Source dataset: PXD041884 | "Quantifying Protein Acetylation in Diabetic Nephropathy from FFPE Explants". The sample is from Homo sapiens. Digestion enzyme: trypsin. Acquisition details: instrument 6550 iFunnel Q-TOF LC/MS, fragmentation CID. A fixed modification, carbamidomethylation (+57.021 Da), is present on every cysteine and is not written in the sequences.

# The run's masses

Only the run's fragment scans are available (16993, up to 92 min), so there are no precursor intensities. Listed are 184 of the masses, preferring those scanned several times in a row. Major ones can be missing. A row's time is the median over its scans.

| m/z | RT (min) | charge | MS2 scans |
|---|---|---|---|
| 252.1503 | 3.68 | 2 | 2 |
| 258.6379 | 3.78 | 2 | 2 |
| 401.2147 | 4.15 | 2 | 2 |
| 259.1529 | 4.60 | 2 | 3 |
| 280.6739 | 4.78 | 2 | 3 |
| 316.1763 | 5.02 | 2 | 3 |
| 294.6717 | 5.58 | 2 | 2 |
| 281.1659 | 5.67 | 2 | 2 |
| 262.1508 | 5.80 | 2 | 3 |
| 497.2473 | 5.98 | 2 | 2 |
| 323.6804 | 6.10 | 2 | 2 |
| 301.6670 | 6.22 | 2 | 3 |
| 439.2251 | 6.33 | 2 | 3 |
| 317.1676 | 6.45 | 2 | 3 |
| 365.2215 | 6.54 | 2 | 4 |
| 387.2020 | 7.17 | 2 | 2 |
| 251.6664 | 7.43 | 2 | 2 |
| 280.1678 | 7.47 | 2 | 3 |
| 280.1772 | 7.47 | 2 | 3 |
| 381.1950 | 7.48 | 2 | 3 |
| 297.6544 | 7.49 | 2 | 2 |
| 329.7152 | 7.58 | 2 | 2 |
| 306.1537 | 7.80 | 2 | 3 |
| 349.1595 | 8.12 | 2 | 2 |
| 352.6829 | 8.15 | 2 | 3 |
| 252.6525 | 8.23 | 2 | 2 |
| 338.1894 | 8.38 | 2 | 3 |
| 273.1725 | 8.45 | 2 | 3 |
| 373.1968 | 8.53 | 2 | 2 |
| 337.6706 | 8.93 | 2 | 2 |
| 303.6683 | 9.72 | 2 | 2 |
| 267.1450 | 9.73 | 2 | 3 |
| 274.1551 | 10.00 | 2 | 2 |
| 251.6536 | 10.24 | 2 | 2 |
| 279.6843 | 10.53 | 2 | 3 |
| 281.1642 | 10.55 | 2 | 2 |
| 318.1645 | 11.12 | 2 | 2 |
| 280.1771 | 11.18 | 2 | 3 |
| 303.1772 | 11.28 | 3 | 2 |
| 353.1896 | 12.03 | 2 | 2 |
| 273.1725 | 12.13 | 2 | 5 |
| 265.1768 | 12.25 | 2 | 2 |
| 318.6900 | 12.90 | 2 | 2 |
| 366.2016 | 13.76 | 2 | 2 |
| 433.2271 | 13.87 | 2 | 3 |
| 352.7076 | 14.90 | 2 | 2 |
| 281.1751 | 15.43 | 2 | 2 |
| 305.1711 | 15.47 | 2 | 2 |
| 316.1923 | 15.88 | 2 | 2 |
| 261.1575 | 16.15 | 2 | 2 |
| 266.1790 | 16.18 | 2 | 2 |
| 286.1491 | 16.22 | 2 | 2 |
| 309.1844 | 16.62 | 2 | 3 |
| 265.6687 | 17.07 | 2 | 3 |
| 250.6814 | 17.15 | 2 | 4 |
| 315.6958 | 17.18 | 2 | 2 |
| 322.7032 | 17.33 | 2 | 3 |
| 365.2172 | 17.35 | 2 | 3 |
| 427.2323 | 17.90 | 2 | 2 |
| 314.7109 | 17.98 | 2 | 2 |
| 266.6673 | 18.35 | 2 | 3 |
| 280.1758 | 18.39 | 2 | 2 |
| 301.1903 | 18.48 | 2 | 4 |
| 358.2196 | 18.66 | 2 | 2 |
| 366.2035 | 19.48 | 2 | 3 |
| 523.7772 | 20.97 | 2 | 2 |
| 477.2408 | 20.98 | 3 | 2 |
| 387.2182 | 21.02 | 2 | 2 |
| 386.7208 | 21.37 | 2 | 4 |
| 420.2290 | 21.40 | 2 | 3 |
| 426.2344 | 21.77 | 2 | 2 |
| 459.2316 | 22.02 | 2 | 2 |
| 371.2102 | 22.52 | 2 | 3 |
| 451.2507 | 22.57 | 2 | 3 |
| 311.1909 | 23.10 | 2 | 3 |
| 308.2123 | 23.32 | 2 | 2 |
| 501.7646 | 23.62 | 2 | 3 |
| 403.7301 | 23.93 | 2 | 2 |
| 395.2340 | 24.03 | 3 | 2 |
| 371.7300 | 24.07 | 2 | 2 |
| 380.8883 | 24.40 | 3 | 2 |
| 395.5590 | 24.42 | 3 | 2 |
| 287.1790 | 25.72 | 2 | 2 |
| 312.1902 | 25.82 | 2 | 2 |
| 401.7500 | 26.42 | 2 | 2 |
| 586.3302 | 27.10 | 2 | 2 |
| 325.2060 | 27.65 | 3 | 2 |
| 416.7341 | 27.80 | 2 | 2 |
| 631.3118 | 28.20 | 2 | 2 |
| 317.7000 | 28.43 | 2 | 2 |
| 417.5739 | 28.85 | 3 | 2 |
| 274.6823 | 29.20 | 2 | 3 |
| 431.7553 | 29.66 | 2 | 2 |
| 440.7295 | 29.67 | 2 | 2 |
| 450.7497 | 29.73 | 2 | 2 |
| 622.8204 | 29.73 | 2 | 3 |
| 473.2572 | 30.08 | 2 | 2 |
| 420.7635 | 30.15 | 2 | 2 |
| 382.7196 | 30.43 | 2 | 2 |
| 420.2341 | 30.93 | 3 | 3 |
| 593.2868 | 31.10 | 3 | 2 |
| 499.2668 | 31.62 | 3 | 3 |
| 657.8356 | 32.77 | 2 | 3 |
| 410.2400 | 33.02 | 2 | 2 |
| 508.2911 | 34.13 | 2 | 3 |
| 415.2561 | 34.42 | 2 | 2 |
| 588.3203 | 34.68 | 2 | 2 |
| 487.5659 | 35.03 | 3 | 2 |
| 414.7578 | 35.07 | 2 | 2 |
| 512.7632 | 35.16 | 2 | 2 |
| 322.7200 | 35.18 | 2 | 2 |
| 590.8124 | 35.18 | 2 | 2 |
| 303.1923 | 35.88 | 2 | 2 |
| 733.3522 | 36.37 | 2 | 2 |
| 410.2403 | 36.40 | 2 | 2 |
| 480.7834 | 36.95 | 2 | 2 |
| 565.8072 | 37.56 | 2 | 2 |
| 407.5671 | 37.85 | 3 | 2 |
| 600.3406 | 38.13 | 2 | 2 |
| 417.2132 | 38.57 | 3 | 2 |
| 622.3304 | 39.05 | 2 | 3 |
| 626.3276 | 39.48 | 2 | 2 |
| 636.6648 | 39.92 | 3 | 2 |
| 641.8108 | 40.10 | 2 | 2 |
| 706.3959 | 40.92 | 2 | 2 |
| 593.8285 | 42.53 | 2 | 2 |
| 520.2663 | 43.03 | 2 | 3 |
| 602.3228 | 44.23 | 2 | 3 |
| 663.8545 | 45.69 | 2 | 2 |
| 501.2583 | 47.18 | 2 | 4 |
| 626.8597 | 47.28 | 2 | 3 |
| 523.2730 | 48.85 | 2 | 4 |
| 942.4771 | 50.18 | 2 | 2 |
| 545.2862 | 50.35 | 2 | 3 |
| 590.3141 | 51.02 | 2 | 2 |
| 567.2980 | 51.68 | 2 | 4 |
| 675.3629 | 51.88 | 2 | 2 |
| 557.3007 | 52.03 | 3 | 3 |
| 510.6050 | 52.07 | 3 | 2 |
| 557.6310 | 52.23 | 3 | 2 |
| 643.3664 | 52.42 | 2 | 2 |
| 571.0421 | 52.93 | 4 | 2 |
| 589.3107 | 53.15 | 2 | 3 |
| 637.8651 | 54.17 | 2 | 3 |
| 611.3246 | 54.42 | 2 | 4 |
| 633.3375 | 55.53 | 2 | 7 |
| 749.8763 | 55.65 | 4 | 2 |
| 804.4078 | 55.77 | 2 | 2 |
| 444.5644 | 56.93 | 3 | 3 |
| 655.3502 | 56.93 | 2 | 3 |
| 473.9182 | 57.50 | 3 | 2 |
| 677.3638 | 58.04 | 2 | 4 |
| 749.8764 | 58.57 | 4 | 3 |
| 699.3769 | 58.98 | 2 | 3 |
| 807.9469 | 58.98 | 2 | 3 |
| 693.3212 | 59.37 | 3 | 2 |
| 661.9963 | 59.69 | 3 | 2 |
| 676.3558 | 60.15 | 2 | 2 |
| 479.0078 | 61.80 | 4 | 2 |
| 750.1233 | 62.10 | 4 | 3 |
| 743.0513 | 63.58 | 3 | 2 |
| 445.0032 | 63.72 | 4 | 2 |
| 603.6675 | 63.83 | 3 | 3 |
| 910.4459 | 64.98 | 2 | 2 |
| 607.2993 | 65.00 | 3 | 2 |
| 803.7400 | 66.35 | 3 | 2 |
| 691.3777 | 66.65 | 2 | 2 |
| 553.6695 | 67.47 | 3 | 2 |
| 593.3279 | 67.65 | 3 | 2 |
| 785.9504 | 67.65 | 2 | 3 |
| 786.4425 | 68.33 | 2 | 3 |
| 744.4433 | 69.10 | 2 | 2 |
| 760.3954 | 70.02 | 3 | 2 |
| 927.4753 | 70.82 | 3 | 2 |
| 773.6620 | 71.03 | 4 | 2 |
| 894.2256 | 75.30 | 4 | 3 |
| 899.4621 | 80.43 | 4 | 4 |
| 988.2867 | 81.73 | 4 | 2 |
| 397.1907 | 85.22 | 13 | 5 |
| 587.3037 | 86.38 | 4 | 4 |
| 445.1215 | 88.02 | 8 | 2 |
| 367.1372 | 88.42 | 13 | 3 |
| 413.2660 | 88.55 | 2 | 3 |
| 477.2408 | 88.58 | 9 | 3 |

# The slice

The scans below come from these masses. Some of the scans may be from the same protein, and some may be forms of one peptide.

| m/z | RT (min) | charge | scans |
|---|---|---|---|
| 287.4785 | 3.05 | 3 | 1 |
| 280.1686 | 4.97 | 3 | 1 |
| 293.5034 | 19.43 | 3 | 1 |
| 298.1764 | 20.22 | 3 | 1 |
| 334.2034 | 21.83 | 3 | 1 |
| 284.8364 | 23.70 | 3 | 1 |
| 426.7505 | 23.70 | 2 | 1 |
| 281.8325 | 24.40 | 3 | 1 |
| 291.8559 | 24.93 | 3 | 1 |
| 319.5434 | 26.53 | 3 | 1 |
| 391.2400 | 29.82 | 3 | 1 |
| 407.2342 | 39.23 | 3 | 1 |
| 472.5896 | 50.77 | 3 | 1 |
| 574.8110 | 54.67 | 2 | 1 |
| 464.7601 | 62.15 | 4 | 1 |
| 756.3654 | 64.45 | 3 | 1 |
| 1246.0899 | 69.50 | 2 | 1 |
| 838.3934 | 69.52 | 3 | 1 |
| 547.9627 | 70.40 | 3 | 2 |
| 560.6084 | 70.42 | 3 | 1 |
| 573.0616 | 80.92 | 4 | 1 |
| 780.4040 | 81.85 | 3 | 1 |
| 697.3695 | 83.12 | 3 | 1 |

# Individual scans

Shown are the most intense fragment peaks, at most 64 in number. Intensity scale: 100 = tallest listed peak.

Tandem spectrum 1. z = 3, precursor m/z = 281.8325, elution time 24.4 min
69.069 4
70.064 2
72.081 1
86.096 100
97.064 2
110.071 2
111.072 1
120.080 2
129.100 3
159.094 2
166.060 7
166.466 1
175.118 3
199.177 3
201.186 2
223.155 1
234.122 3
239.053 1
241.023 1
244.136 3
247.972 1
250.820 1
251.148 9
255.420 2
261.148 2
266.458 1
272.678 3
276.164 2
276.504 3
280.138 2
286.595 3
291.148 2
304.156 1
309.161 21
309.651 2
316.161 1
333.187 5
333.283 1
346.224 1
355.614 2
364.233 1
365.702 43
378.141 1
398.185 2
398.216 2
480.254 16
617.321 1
Best candidate: IIHFGTR
Confidence: 99%
Fragment ions:
mz,ion
175.118,y1
276.164,y2
333.187,y3
480.254,y4
309.161,y5 2+
365.702,y6 2+
244.136,y6 3+
364.233,b3
316.161,y3-NH3
346.224,b3-H2O
199.177,a2
223.155,int. IH-CO
251.148,int. IH
398.216,int. IHF
86.096,L/I immonium
110.071,H immonium
120.080,F immonium

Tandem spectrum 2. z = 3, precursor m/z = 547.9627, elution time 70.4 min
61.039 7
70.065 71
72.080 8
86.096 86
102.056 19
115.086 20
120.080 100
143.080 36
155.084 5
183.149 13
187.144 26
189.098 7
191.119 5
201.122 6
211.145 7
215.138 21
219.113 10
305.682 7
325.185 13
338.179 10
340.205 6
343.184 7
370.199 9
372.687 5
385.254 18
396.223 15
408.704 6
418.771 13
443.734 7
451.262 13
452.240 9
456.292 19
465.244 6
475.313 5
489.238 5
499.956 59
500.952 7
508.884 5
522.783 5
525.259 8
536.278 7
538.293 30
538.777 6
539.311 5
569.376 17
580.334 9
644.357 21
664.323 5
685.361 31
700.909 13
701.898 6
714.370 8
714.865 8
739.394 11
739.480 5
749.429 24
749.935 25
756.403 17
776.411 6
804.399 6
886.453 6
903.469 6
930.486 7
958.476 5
Best candidate: ITPNLAEFAFSLYR
Confidence: 99%
Fragment ions:
mz,ion
338.179,y2
451.262,y3
538.293,y4
685.361,y5
343.184,y5 2+
756.403,y6
903.469,y7
452.240,y7 2+
714.370,y12 2+
215.138,b2
539.311,b5
739.394,b7
886.453,b8
187.144,a2
201.122,int. SL
219.113,int. FA
325.185,int. PNL
396.223,int. PNLA
525.259,int. PNLAE
70.065,P immonium
86.096,L/I immonium
102.056,E immonium
120.080,F immonium
714.865,y12 2+ 13C

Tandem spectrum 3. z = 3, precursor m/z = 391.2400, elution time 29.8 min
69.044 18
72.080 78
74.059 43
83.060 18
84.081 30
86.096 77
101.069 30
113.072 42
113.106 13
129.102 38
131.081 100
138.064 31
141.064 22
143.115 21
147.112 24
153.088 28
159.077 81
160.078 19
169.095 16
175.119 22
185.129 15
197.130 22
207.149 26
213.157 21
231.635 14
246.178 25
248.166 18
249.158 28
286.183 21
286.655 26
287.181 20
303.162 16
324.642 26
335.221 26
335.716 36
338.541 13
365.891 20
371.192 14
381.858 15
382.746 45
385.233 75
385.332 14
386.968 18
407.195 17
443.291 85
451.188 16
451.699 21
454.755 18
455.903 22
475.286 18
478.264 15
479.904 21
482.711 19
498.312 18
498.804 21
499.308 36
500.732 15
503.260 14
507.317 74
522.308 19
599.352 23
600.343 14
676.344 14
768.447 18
Best candidate: GTQGK[Methyl]IVDLVK
Confidence: 75%
Next best: GTQGKIVD[Methyl]LVK - 10%
Localization is not certain.
Fragment ions, assuming the first:
mz,ion
147.112,y1
74.059,y1 2+
246.178,y2
287.181,y5 2+
443.291,y8 2+
507.317,y9 2+
159.077,b2
599.352,b6
129.102,y1-H2O
498.312,y9-H2O 2+
498.804,y9-NH3 2+
141.064,b2-H2O
454.755,b9-H2O 2+
131.081,a2
385.233,precursor-H2O 3+
213.157,int. IV
72.080,V immonium
84.081,K-NH3 immonium
86.096,L/I immonium
101.069,Q immonium

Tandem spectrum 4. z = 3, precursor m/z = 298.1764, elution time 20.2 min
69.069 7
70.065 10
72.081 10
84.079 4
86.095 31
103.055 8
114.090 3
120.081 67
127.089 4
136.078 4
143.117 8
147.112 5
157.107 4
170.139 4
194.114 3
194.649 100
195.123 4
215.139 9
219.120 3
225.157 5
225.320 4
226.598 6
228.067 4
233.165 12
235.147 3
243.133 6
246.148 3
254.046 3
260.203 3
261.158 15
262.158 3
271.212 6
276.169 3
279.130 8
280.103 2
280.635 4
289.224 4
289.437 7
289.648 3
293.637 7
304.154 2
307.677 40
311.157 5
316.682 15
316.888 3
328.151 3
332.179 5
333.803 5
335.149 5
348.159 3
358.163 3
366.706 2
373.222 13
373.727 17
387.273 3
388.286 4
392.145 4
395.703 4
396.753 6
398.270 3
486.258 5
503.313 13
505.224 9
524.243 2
Best candidate: FLEDVK[Methyl]K
Confidence: 80%
Next best: FLEDVKK[Methyl] - 10%
Localization is not certain.
Fragment ions, assuming the first:
mz,ion
147.112,y1
289.224,y2
388.286,y3
194.649,y3 2+
503.313,y4
316.682,y5 2+
373.222,y6 2+
261.158,b2
505.224,b4
271.212,y2-H2O
307.677,y5-H2O 2+
233.165,a2
215.139,int. LE-CO
243.133,int. LE
72.081,V immonium
86.095,L/I immonium
120.081,F immonium

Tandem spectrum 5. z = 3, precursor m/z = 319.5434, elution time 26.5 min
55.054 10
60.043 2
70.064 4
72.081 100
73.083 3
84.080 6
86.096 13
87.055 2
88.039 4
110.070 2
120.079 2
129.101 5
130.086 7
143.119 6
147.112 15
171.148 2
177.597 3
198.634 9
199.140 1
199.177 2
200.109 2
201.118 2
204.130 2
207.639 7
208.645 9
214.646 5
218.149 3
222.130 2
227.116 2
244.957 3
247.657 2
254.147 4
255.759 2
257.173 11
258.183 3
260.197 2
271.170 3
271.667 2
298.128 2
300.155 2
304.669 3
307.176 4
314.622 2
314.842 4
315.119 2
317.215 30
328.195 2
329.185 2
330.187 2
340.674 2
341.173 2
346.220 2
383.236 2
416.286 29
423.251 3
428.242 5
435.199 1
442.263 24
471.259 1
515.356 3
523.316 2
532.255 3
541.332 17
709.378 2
Best candidate: GLELKVVAK
Confidence: 90%
Fragment ions:
mz,ion
147.112,y1
218.149,y2
317.215,y3
416.286,y4
208.645,y4 2+
300.155,b3
541.332,b5
271.170,b5 2+
129.101,y1-H2O
130.086,y1-NH3
523.316,b5-H2O
143.119,a2
72.081,V immonium
84.080,K-NH3 immonium
86.096,L/I immonium
73.083,V immonium 13C

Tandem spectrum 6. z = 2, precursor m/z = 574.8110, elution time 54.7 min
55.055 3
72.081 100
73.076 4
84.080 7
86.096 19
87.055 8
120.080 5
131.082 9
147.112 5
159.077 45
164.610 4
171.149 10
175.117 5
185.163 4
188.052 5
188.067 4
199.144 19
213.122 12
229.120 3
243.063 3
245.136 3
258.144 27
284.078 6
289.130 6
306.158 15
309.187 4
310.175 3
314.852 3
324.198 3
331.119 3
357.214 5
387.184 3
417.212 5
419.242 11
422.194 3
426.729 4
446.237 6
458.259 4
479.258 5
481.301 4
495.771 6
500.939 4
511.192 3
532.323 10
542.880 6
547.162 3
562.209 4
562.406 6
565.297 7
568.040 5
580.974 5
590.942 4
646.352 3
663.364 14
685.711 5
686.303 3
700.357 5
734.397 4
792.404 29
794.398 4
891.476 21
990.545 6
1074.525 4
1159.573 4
Best candidate: SAVVEMLIMR
Confidence: 99%
Fragment ions:
mz,ion
175.117,y1
306.158,y2
419.242,y3
532.323,y4
663.364,y5
792.404,y6
891.476,y7
446.237,y7 2+
990.545,y8
495.771,y8 2+
159.077,b2
258.144,b3
357.214,b4
289.130,y2-NH3
646.352,y5-NH3
131.082,a2
171.149,int. VV-CO
199.144,int. VV
72.081,V immonium
86.096,L/I immonium

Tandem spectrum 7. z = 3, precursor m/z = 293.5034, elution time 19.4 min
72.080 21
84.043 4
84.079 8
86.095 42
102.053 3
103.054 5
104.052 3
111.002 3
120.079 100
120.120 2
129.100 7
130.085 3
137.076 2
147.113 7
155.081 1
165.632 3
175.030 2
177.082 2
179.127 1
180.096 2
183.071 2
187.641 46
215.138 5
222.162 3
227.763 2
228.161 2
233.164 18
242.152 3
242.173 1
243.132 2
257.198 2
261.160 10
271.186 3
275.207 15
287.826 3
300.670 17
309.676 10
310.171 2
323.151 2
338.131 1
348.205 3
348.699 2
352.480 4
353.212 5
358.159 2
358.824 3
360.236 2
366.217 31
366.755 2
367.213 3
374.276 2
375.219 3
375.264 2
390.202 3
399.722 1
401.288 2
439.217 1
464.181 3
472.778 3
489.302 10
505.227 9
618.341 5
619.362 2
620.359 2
Best candidate: FLEDVKK
Confidence: 99%
Fragment ions:
mz,ion
147.113,y1
275.207,y2
374.276,y3
187.641,y3 2+
489.302,y4
618.341,y5
309.676,y5 2+
366.217,y6 2+
261.160,b2
390.202,b3
505.227,b4
129.100,y1-H2O
130.085,y1-NH3
257.198,y2-H2O
179.127,y3-NH3 2+
300.670,y5-H2O 2+
233.164,a2
287.826,precursor-NH3 3+
215.138,int. LE-CO
243.132,int. LE
358.159,int. LED
72.080,V immonium
84.043,E-H2O immonium
86.095,L/I immonium
102.053,E immonium
120.079,F immonium

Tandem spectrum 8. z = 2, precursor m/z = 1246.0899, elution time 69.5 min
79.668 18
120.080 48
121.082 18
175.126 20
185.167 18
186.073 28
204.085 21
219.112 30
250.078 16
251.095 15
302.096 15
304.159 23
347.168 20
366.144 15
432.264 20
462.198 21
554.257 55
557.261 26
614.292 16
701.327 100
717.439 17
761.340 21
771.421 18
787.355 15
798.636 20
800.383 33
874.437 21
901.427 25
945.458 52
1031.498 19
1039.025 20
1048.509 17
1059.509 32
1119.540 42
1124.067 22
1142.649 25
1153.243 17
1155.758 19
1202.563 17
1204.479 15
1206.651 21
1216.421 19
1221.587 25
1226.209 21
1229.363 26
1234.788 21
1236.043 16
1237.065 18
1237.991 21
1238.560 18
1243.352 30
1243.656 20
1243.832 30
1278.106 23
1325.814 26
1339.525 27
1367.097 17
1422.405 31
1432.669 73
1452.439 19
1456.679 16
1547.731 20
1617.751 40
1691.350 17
Best candidate: AGFALDEGIANPTDAFTVFYSER
Confidence: 99%
Fragment ions:
mz,ion
304.159,y2
554.257,y4
701.327,y5
800.383,y6
901.427,y7
1048.509,y8
1119.540,y9
1432.669,y12
1617.751,y14
347.168,b4
761.340,b8
874.437,b9
945.458,b10
1059.509,b11
1031.498,y8-NH3
557.261,b6-H2O
1237.065,precursor-H2O 2+
219.112,int. FA
302.096,int. DEG
120.080,F immonium

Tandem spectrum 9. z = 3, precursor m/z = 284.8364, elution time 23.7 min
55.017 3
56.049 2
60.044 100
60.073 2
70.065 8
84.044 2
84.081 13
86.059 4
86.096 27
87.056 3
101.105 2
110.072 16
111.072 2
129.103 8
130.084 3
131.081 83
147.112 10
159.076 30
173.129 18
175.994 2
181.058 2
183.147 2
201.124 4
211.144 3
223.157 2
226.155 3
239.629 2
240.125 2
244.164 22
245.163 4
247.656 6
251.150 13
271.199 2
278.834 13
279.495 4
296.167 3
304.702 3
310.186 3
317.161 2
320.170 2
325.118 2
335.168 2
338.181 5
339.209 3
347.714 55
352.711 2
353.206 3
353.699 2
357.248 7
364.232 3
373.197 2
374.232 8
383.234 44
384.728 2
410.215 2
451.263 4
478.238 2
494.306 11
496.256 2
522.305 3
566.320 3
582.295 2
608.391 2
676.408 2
Best candidate: SASLHLPK
Confidence: 99%
Fragment ions:
mz,ion
147.112,y1
244.164,y2
357.248,y3
494.306,y4
247.656,y4 2+
347.714,y6 2+
383.234,y7 2+
159.076,b2
353.699,b7 2+
129.103,y1-H2O
130.084,y1-NH3
226.155,y2-H2O
676.408,y6-H2O
374.232,y7-H2O 2+
478.238,b5-H2O
296.167,b6-H2O 2+
60.044,a1
131.081,a2
278.834,precursor-H2O 3+
173.129,int. SL-CO
183.147,int. LP-CO
201.124,int. SL
211.144,int. LP
251.150,int. LH
320.170,int. SLH-H2O
338.181,int. SLH
364.232,int. LHL
451.263,int. SLHL
70.065,P immonium
84.081,K-NH3 immonium
86.096,L/I immonium
110.072,H immonium

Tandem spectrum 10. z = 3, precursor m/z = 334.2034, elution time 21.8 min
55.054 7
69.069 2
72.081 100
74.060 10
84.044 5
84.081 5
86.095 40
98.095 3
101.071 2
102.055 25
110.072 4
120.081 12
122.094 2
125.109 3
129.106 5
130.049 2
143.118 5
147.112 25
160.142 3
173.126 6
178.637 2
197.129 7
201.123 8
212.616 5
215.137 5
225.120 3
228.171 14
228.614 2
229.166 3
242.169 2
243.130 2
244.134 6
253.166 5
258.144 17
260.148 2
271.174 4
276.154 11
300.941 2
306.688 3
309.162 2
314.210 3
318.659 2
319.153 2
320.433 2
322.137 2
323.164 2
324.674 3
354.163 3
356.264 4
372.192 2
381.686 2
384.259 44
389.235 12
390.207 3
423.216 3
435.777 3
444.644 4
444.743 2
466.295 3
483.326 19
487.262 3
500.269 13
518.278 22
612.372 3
Best candidate: K[Methyl]QLVEIEK
Confidence: 90%
Fragment ions:
mz,ion
147.112,y1
74.060,y1 2+
276.154,y2
389.235,y3
518.278,y4
271.174,b2
384.259,b3
483.326,b4
242.169,b4 2+
612.372,b5
306.688,b5 2+
258.144,y2-H2O
500.269,y4-H2O
253.166,b2-H2O
466.295,b4-NH3
356.264,a3
72.081,V immonium
84.044,E-H2O immonium
84.081,K-NH3 immonium
86.095,L/I immonium
101.071,Q immonium
102.055,E immonium

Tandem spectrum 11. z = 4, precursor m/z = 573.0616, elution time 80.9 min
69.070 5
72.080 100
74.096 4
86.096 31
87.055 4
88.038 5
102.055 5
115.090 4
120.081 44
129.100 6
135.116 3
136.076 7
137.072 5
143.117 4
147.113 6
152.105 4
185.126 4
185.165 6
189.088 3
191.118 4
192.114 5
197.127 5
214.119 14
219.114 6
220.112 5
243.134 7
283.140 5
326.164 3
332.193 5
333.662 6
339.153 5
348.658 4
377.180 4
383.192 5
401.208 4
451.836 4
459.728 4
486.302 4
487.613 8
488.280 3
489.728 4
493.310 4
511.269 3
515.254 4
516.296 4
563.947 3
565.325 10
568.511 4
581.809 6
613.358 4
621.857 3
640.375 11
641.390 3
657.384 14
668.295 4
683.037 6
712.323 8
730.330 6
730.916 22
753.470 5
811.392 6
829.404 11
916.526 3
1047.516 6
Best candidate: ELDRDTVFALVNYIFFK[Methyl]GK
Confidence: 85%
Fragment ions:
mz,ion
147.113,y1
493.310,y4
640.375,y5
753.470,y6
916.526,y7
565.325,y9 2+
621.857,y10 2+
657.384,y11 2+
730.916,y12 2+
487.613,y12 3+
683.037,y17 3+
243.134,b2
730.330,b6
829.404,b7
1047.516,b9
613.358,y10-NH3 2+
712.323,b6-H2O
811.392,b7-H2O
515.254,b9-H2O 2+
102.055,a1
185.126,int. AL
191.118,int. FA-CO
214.119,int. VN
219.114,int. FA
377.180,int. VNY
72.080,V immonium
86.096,L/I immonium
87.055,N immonium
88.038,D immonium
120.081,F immonium
136.076,Y immonium

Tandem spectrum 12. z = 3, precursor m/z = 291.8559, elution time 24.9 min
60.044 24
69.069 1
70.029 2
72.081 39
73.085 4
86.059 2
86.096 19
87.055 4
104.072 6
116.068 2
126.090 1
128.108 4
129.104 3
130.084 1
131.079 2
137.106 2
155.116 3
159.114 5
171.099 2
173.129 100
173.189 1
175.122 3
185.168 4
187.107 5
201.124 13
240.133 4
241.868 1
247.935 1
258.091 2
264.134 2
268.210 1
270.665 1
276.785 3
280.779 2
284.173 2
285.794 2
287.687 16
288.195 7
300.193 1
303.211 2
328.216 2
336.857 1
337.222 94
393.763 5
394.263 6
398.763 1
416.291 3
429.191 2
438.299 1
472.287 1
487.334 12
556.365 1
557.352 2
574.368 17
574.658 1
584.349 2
Best candidate: SIVSALKR
Confidence: 99%
Fragment ions:
mz,ion
175.122,y1
303.211,y2
416.291,y3
487.334,y4
574.368,y5
287.687,y5 2+
337.222,y6 2+
393.763,y7 2+
201.124,b2
300.193,b3
556.365,y5-H2O
328.216,y6-H2O 2+
60.044,a1
173.129,a2
159.114,int. VS-CO
187.107,int. VS
72.081,V immonium
86.096,L/I immonium
73.085,V immonium 13C

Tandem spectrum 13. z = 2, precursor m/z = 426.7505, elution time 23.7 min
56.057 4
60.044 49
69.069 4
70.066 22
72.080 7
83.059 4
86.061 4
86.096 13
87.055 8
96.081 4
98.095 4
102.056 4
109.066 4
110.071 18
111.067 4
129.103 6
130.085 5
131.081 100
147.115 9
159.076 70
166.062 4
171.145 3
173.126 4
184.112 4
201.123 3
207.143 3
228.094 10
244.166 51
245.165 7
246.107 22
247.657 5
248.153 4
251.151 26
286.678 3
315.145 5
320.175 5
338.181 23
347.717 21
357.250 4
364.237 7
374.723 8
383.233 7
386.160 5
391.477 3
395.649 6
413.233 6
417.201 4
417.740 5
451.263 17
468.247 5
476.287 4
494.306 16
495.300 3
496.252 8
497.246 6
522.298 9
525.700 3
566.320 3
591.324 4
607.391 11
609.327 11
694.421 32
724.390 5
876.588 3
The same neutral mass as scan 9, in a different charge state and at about the same time. The peaks in common include scan 9's b2, y1, y2, y3, y4, y4 2+, y6 2+ and y7 2+.
Best candidate: SASLHLPK
Confidence: 99%
Fragment ions:
mz,ion
147.115,y1
244.166,y2
357.250,y3
494.306,y4
247.657,y4 2+
607.391,y5
694.421,y6
347.717,y6 2+
383.233,y7 2+
159.076,b2
246.107,b3
496.252,b5
609.327,b6
129.103,y1-H2O
130.085,y1-NH3
374.723,y7-NH3 2+
228.094,b3-H2O
591.324,b6-H2O
60.044,a1
131.081,a2
417.740,precursor-H2O 2+
201.123,int. SL
251.151,int. LH
338.181,int. SLH
451.263,int. SLHL
70.066,P immonium
86.096,L/I immonium
110.071,H immonium

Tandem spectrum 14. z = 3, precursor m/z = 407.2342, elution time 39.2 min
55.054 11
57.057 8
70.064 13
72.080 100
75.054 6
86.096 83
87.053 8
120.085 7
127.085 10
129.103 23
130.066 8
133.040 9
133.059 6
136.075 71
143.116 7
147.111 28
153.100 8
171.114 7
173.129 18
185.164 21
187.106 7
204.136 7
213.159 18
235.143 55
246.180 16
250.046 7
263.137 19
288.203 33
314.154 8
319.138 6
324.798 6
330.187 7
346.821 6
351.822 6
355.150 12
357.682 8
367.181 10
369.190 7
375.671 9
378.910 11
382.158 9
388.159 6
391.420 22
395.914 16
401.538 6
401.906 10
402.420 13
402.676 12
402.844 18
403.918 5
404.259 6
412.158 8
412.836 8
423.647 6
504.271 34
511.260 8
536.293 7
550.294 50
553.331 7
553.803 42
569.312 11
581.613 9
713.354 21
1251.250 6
Best candidate: LVDK[Methyl]FLEDVK
Confidence: 55%
Next best: LVD[Methyl]KFLEDVK - 10%; LVDKFLE[Methyl]DVK - 10%; LVDKFLED[Methyl]VK - 10%
Localization is not certain.
Fragment ions, assuming the first:
mz,ion
147.111,y1
246.180,y2
504.271,y8 2+
553.803,y9 2+
213.159,b2
129.103,y1-H2O
185.164,a2
72.080,V immonium
86.096,L/I immonium

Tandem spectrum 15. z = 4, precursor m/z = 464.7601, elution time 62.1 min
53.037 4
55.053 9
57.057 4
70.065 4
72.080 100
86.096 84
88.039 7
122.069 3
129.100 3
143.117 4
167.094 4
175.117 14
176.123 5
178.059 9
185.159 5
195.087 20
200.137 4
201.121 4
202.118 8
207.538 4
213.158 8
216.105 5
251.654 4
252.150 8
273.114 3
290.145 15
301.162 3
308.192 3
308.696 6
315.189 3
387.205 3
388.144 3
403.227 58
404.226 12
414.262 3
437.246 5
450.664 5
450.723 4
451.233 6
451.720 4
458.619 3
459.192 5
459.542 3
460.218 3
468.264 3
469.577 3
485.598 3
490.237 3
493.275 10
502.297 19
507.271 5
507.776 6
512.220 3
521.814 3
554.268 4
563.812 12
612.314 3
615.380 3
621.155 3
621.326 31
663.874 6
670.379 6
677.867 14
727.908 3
Best candidate: GHYTIGK[Methyl]EIIDLVLDR
Confidence: 70%
Next best: GHYTIGKE[Methyl]IIDLVLDR - 15%
Localization is not certain.
Fragment ions, assuming the first:
mz,ion
175.117,y1
290.145,y2
403.227,y3
202.118,y3 2+
502.297,y4
251.654,y4 2+
615.380,y5
308.192,y5 2+
195.087,b2
459.192,b4
450.723,b8 2+
507.271,b9 2+
563.812,b10 2+
621.326,b11 2+
677.867,b12 2+
273.114,y2-NH3
554.268,b5-H2O
612.314,b11-H2O 2+
167.094,a2
200.137,int. GK[Methyl]
213.158,int. LV
72.080,V immonium
86.096,L/I immonium
88.039,D immonium
507.776,b9 2+ 13C

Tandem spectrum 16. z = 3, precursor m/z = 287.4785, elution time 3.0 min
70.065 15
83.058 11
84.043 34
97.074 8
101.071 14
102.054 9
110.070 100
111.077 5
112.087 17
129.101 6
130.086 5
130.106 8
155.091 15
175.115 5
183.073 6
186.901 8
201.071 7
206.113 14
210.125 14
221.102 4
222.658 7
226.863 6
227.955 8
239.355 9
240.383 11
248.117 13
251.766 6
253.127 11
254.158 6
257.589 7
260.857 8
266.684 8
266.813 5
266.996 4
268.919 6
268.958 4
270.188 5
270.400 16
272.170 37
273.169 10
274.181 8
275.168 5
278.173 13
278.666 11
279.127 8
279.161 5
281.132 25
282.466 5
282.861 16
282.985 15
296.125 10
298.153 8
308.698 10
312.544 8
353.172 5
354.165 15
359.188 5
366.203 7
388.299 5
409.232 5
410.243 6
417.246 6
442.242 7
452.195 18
Best candidate: HQGEHPR
Confidence: 50%
Fragment ions:
mz,ion
272.170,y2
409.232,y3
298.153,y5 2+
452.195,b4
353.172,y6-H2O 2+
248.117,b2-H2O
70.065,P immonium
84.043,E-H2O immonium
101.071,Q immonium
102.054,E immonium
110.070,H immonium
112.087,R-NH3 immonium

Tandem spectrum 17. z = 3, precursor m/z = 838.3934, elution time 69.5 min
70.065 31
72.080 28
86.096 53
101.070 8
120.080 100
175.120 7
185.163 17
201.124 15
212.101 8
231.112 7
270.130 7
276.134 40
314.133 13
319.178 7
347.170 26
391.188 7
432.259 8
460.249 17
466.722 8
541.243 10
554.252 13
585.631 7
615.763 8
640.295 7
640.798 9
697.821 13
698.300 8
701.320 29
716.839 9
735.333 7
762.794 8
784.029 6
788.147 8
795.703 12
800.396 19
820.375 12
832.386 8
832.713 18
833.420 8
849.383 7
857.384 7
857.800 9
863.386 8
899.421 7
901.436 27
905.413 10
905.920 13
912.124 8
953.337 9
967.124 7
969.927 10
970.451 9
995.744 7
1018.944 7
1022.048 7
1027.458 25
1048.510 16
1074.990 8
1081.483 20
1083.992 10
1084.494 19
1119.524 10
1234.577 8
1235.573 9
Best candidate: no peptide assigned

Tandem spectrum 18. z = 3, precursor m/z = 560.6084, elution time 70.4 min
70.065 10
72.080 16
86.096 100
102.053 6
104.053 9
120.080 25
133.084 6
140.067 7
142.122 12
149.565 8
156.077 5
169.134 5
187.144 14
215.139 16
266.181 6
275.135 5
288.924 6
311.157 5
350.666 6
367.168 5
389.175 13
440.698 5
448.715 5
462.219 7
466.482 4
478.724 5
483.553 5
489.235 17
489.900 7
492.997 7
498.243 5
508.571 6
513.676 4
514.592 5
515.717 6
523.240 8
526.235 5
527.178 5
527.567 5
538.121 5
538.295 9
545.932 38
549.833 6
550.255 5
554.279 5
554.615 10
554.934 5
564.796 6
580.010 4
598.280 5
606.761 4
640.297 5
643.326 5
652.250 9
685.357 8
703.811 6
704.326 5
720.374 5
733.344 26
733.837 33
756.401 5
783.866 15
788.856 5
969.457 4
Best candidate: ITPNLAEFAFSLYR with a calcium ion in place of two protons (+37.947 Da) (unlocalised)
Confidence: 40%
Fragment ions:
mz,ion
538.295,y4
685.357,y5
756.401,y6
733.344,y12 2+
783.866,y13 2+
215.139,b2
187.144,a2
554.934,precursor-NH3 3+
70.065,P immonium
86.096,L/I immonium
120.080,F immonium

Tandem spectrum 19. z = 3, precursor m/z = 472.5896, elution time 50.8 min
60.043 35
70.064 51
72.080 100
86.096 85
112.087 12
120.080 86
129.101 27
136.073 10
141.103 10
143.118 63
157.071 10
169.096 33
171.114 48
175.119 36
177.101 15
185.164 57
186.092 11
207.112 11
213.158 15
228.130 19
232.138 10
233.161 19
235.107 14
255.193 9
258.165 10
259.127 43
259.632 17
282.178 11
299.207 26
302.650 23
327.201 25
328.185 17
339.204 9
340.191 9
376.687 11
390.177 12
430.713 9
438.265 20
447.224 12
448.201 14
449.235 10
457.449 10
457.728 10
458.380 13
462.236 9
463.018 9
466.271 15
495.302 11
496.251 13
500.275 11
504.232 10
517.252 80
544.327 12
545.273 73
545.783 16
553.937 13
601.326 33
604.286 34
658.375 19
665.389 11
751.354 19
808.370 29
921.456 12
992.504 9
Best candidate: AVGVPALGFSPMNR
Confidence: 99%
Fragment ions:
mz,ion
175.119,y1
517.252,y4
259.127,y4 2+
604.286,y5
302.650,y5 2+
751.354,y6
808.370,y7
921.456,y8
992.504,y9
545.273,y10 2+
171.114,b2
228.130,b3
327.201,b4
495.302,b6
665.389,b8
143.118,a2
299.207,a4
141.103,int. PA-CO
169.096,int. PA
207.112,int. FS-CO
235.107,int. FS
282.178,int. PAL
60.043,S immonium
70.064,P immonium
72.080,V immonium
86.096,L/I immonium
112.087,R-NH3 immonium
120.080,F immonium

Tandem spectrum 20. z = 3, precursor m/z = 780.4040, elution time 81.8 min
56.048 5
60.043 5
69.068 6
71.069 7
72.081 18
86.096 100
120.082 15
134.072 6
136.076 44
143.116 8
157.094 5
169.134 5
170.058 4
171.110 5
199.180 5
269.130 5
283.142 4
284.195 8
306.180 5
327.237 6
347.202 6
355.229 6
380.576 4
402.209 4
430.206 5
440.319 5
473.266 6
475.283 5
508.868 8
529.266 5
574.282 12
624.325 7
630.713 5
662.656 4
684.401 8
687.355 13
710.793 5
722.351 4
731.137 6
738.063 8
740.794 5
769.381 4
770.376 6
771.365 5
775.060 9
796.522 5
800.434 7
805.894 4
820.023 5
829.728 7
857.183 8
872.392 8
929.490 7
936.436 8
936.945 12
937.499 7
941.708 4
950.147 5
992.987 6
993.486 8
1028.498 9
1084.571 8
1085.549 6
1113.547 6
Best candidate: not identified

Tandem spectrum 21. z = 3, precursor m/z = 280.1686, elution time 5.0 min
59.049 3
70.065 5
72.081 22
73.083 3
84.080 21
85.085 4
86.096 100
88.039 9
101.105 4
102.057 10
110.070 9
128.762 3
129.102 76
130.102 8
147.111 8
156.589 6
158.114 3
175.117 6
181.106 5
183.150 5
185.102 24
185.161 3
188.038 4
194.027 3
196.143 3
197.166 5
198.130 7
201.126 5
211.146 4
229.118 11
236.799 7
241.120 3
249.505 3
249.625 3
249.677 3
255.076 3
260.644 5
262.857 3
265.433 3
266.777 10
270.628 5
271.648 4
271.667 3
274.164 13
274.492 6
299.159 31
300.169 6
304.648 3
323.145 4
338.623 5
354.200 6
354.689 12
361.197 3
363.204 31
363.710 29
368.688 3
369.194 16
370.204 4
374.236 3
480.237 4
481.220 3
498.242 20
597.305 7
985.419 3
Best candidate: LKVEGHR
Confidence: 99%
Fragment ions:
mz,ion
175.117,y1
156.589,y2 2+
369.194,y3
185.102,y3 2+
498.242,y4
249.625,y4 2+
597.305,y5
299.159,y5 2+
363.204,y6 2+
480.237,y4-H2O
481.220,y4-NH3
354.200,y6-H2O 2+
354.689,y6-NH3 2+
274.164,precursor-H2O 3+
274.492,precursor-NH3 3+
229.118,int. VE
72.081,V immonium
84.080,K-NH3 immonium
86.096,L/I immonium
110.070,H immonium
73.083,V immonium 13C
85.085,K-NH3 immonium 13C

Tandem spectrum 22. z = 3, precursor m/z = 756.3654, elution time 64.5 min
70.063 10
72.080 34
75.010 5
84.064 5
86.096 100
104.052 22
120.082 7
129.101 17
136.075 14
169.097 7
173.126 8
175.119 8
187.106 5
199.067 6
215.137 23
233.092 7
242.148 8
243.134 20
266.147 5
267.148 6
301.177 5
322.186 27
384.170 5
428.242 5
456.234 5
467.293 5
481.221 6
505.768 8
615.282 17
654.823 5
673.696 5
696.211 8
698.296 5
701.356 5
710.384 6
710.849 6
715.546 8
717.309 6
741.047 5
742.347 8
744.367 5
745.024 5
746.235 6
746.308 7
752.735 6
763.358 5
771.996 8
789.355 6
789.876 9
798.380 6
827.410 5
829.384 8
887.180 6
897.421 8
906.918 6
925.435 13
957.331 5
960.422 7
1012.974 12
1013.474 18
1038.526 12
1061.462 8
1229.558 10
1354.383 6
Best candidate: no confident match

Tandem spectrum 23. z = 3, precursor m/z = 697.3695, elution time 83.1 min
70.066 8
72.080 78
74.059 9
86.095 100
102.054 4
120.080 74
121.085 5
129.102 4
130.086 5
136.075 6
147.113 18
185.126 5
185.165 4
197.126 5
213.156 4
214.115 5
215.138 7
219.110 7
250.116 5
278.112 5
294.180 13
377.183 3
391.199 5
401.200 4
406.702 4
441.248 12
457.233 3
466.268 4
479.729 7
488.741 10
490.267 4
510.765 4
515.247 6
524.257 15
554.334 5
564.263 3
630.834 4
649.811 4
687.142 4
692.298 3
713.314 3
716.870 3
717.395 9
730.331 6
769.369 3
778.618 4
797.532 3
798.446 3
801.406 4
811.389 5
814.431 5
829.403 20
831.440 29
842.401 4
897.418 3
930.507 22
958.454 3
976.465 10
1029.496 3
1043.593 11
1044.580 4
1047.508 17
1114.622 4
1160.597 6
Relative to scan 11, the neutral mass is about 199.13 Da lighter. The peaks in common include that scan's b6, b7, b9 and y1. Shifted by that mass: that scan's y4 to 294.180 (y2 here), y5 to 441.248 (y3 here), y6 to 554.334 (y4 here), y7 to 717.395 (y5 here).
Best candidate: ELDRDTVFALVNYIFFK
Confidence: 99%
Fragment ions:
mz,ion
147.113,y1
74.059,y1 2+
294.180,y2
441.248,y3
554.334,y4
717.395,y5
831.440,y6
930.507,y7
1043.593,y8
1114.622,y9
730.331,b6
829.403,b7
976.465,b8
488.741,b8 2+
1047.508,b9
524.257,b9 2+
1160.597,b10
129.102,y1-H2O
130.086,y1-NH3
713.314,b6-NH3
811.389,b7-H2O
958.454,b8-H2O
479.729,b8-H2O 2+
1029.496,b9-H2O
515.247,b9-H2O 2+
102.054,a1
215.138,a2
801.406,a7
185.126,int. AL
219.110,int. FA
250.116,int. NY-CO
278.112,int. NY
377.183,int. VNY
391.199,int. NYI
490.267,int. LVNY
72.080,V immonium
86.095,L/I immonium
120.080,F immonium
136.075,Y immonium
121.085,F immonium 13C

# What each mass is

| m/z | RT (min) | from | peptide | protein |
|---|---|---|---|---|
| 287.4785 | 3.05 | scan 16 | HQGEHPR (uncertain) | FTCD, if the peptide is right |
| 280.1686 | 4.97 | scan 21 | LKVEGHR | ACY1 |
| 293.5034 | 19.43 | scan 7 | FLEDVKK | SERPINA1 |
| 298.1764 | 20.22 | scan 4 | FLEDVK[Methyl]K (site uncertain) | SERPINA1 |
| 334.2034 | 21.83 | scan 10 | K[Methyl]QLVEIEK | HP (or a close relative) |
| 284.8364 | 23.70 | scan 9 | SASLHLPK | SERPINA1 |
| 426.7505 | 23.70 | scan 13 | SASLHLPK | SERPINA1 |
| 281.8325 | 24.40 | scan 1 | IIHFGTR | C5 |
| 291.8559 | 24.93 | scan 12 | SIVSALKR | C5 |
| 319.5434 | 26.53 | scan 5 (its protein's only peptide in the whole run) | GLELKVVAK | DPY19L2P1 (rests on one peptide) |
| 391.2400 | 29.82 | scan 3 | GTQGK[Methyl]IVDLVK (uncertain) | SERPINA1, if the peptide is right |
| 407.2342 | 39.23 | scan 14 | LVDK[Methyl]FLEDVK (site uncertain) | SERPINA1 |
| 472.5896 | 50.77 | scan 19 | AVGVPALGFSPMNR | ACY1 |
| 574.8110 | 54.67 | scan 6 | SAVVEMLIMR | ILK |
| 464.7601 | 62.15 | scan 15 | GHYTIGK[Methyl]EIIDLVLDR (site uncertain) | TUBA1A (or a close relative) |
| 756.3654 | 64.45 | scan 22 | unlabelled | - |
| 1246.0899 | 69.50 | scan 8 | AGFALDEGIANPTDAFTVFYSER | ACY1 |
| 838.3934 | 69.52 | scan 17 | unlabelled | - |
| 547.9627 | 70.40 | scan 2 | ITPNLAEFAFSLYR | SERPINA1 |
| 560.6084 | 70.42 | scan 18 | ITPNLAEFAFSLYR with a calcium ion in place of two protons (+37.947 Da); the site is not settled (only a guess) | SERPINA1, if the peptide is right |
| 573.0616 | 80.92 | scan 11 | ELDRDTVFALVNYIFFK[Methyl]GK | SERPINA1 |
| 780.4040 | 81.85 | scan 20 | unlabelled | - |
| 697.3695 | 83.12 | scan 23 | ELDRDTVFALVNYIFFK | SERPINA1 |

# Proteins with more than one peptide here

- Scans 1 and 12: 2 peptides of Complement C5 (C5, P01031). These scans cover residues 509-515 and 1207-1214 of its 1676 residues.
- Scans 2, 4, 7, 9, 11, 13, 14 and 23: 6 peptides of Alpha-1-antitrypsin (SERPINA1, P01009). These scans cover residues 50-63, 150-160, 199-217 and 307-314 of its 418 residues. Scans 3 and 18 may belong here too.
- Scans 8, 19 and 21: 3 peptides of Aminoacylase-1 (ACY1, Q03154). These scans cover residues 128-134, 169-191 and 354-367 of its 408 residues.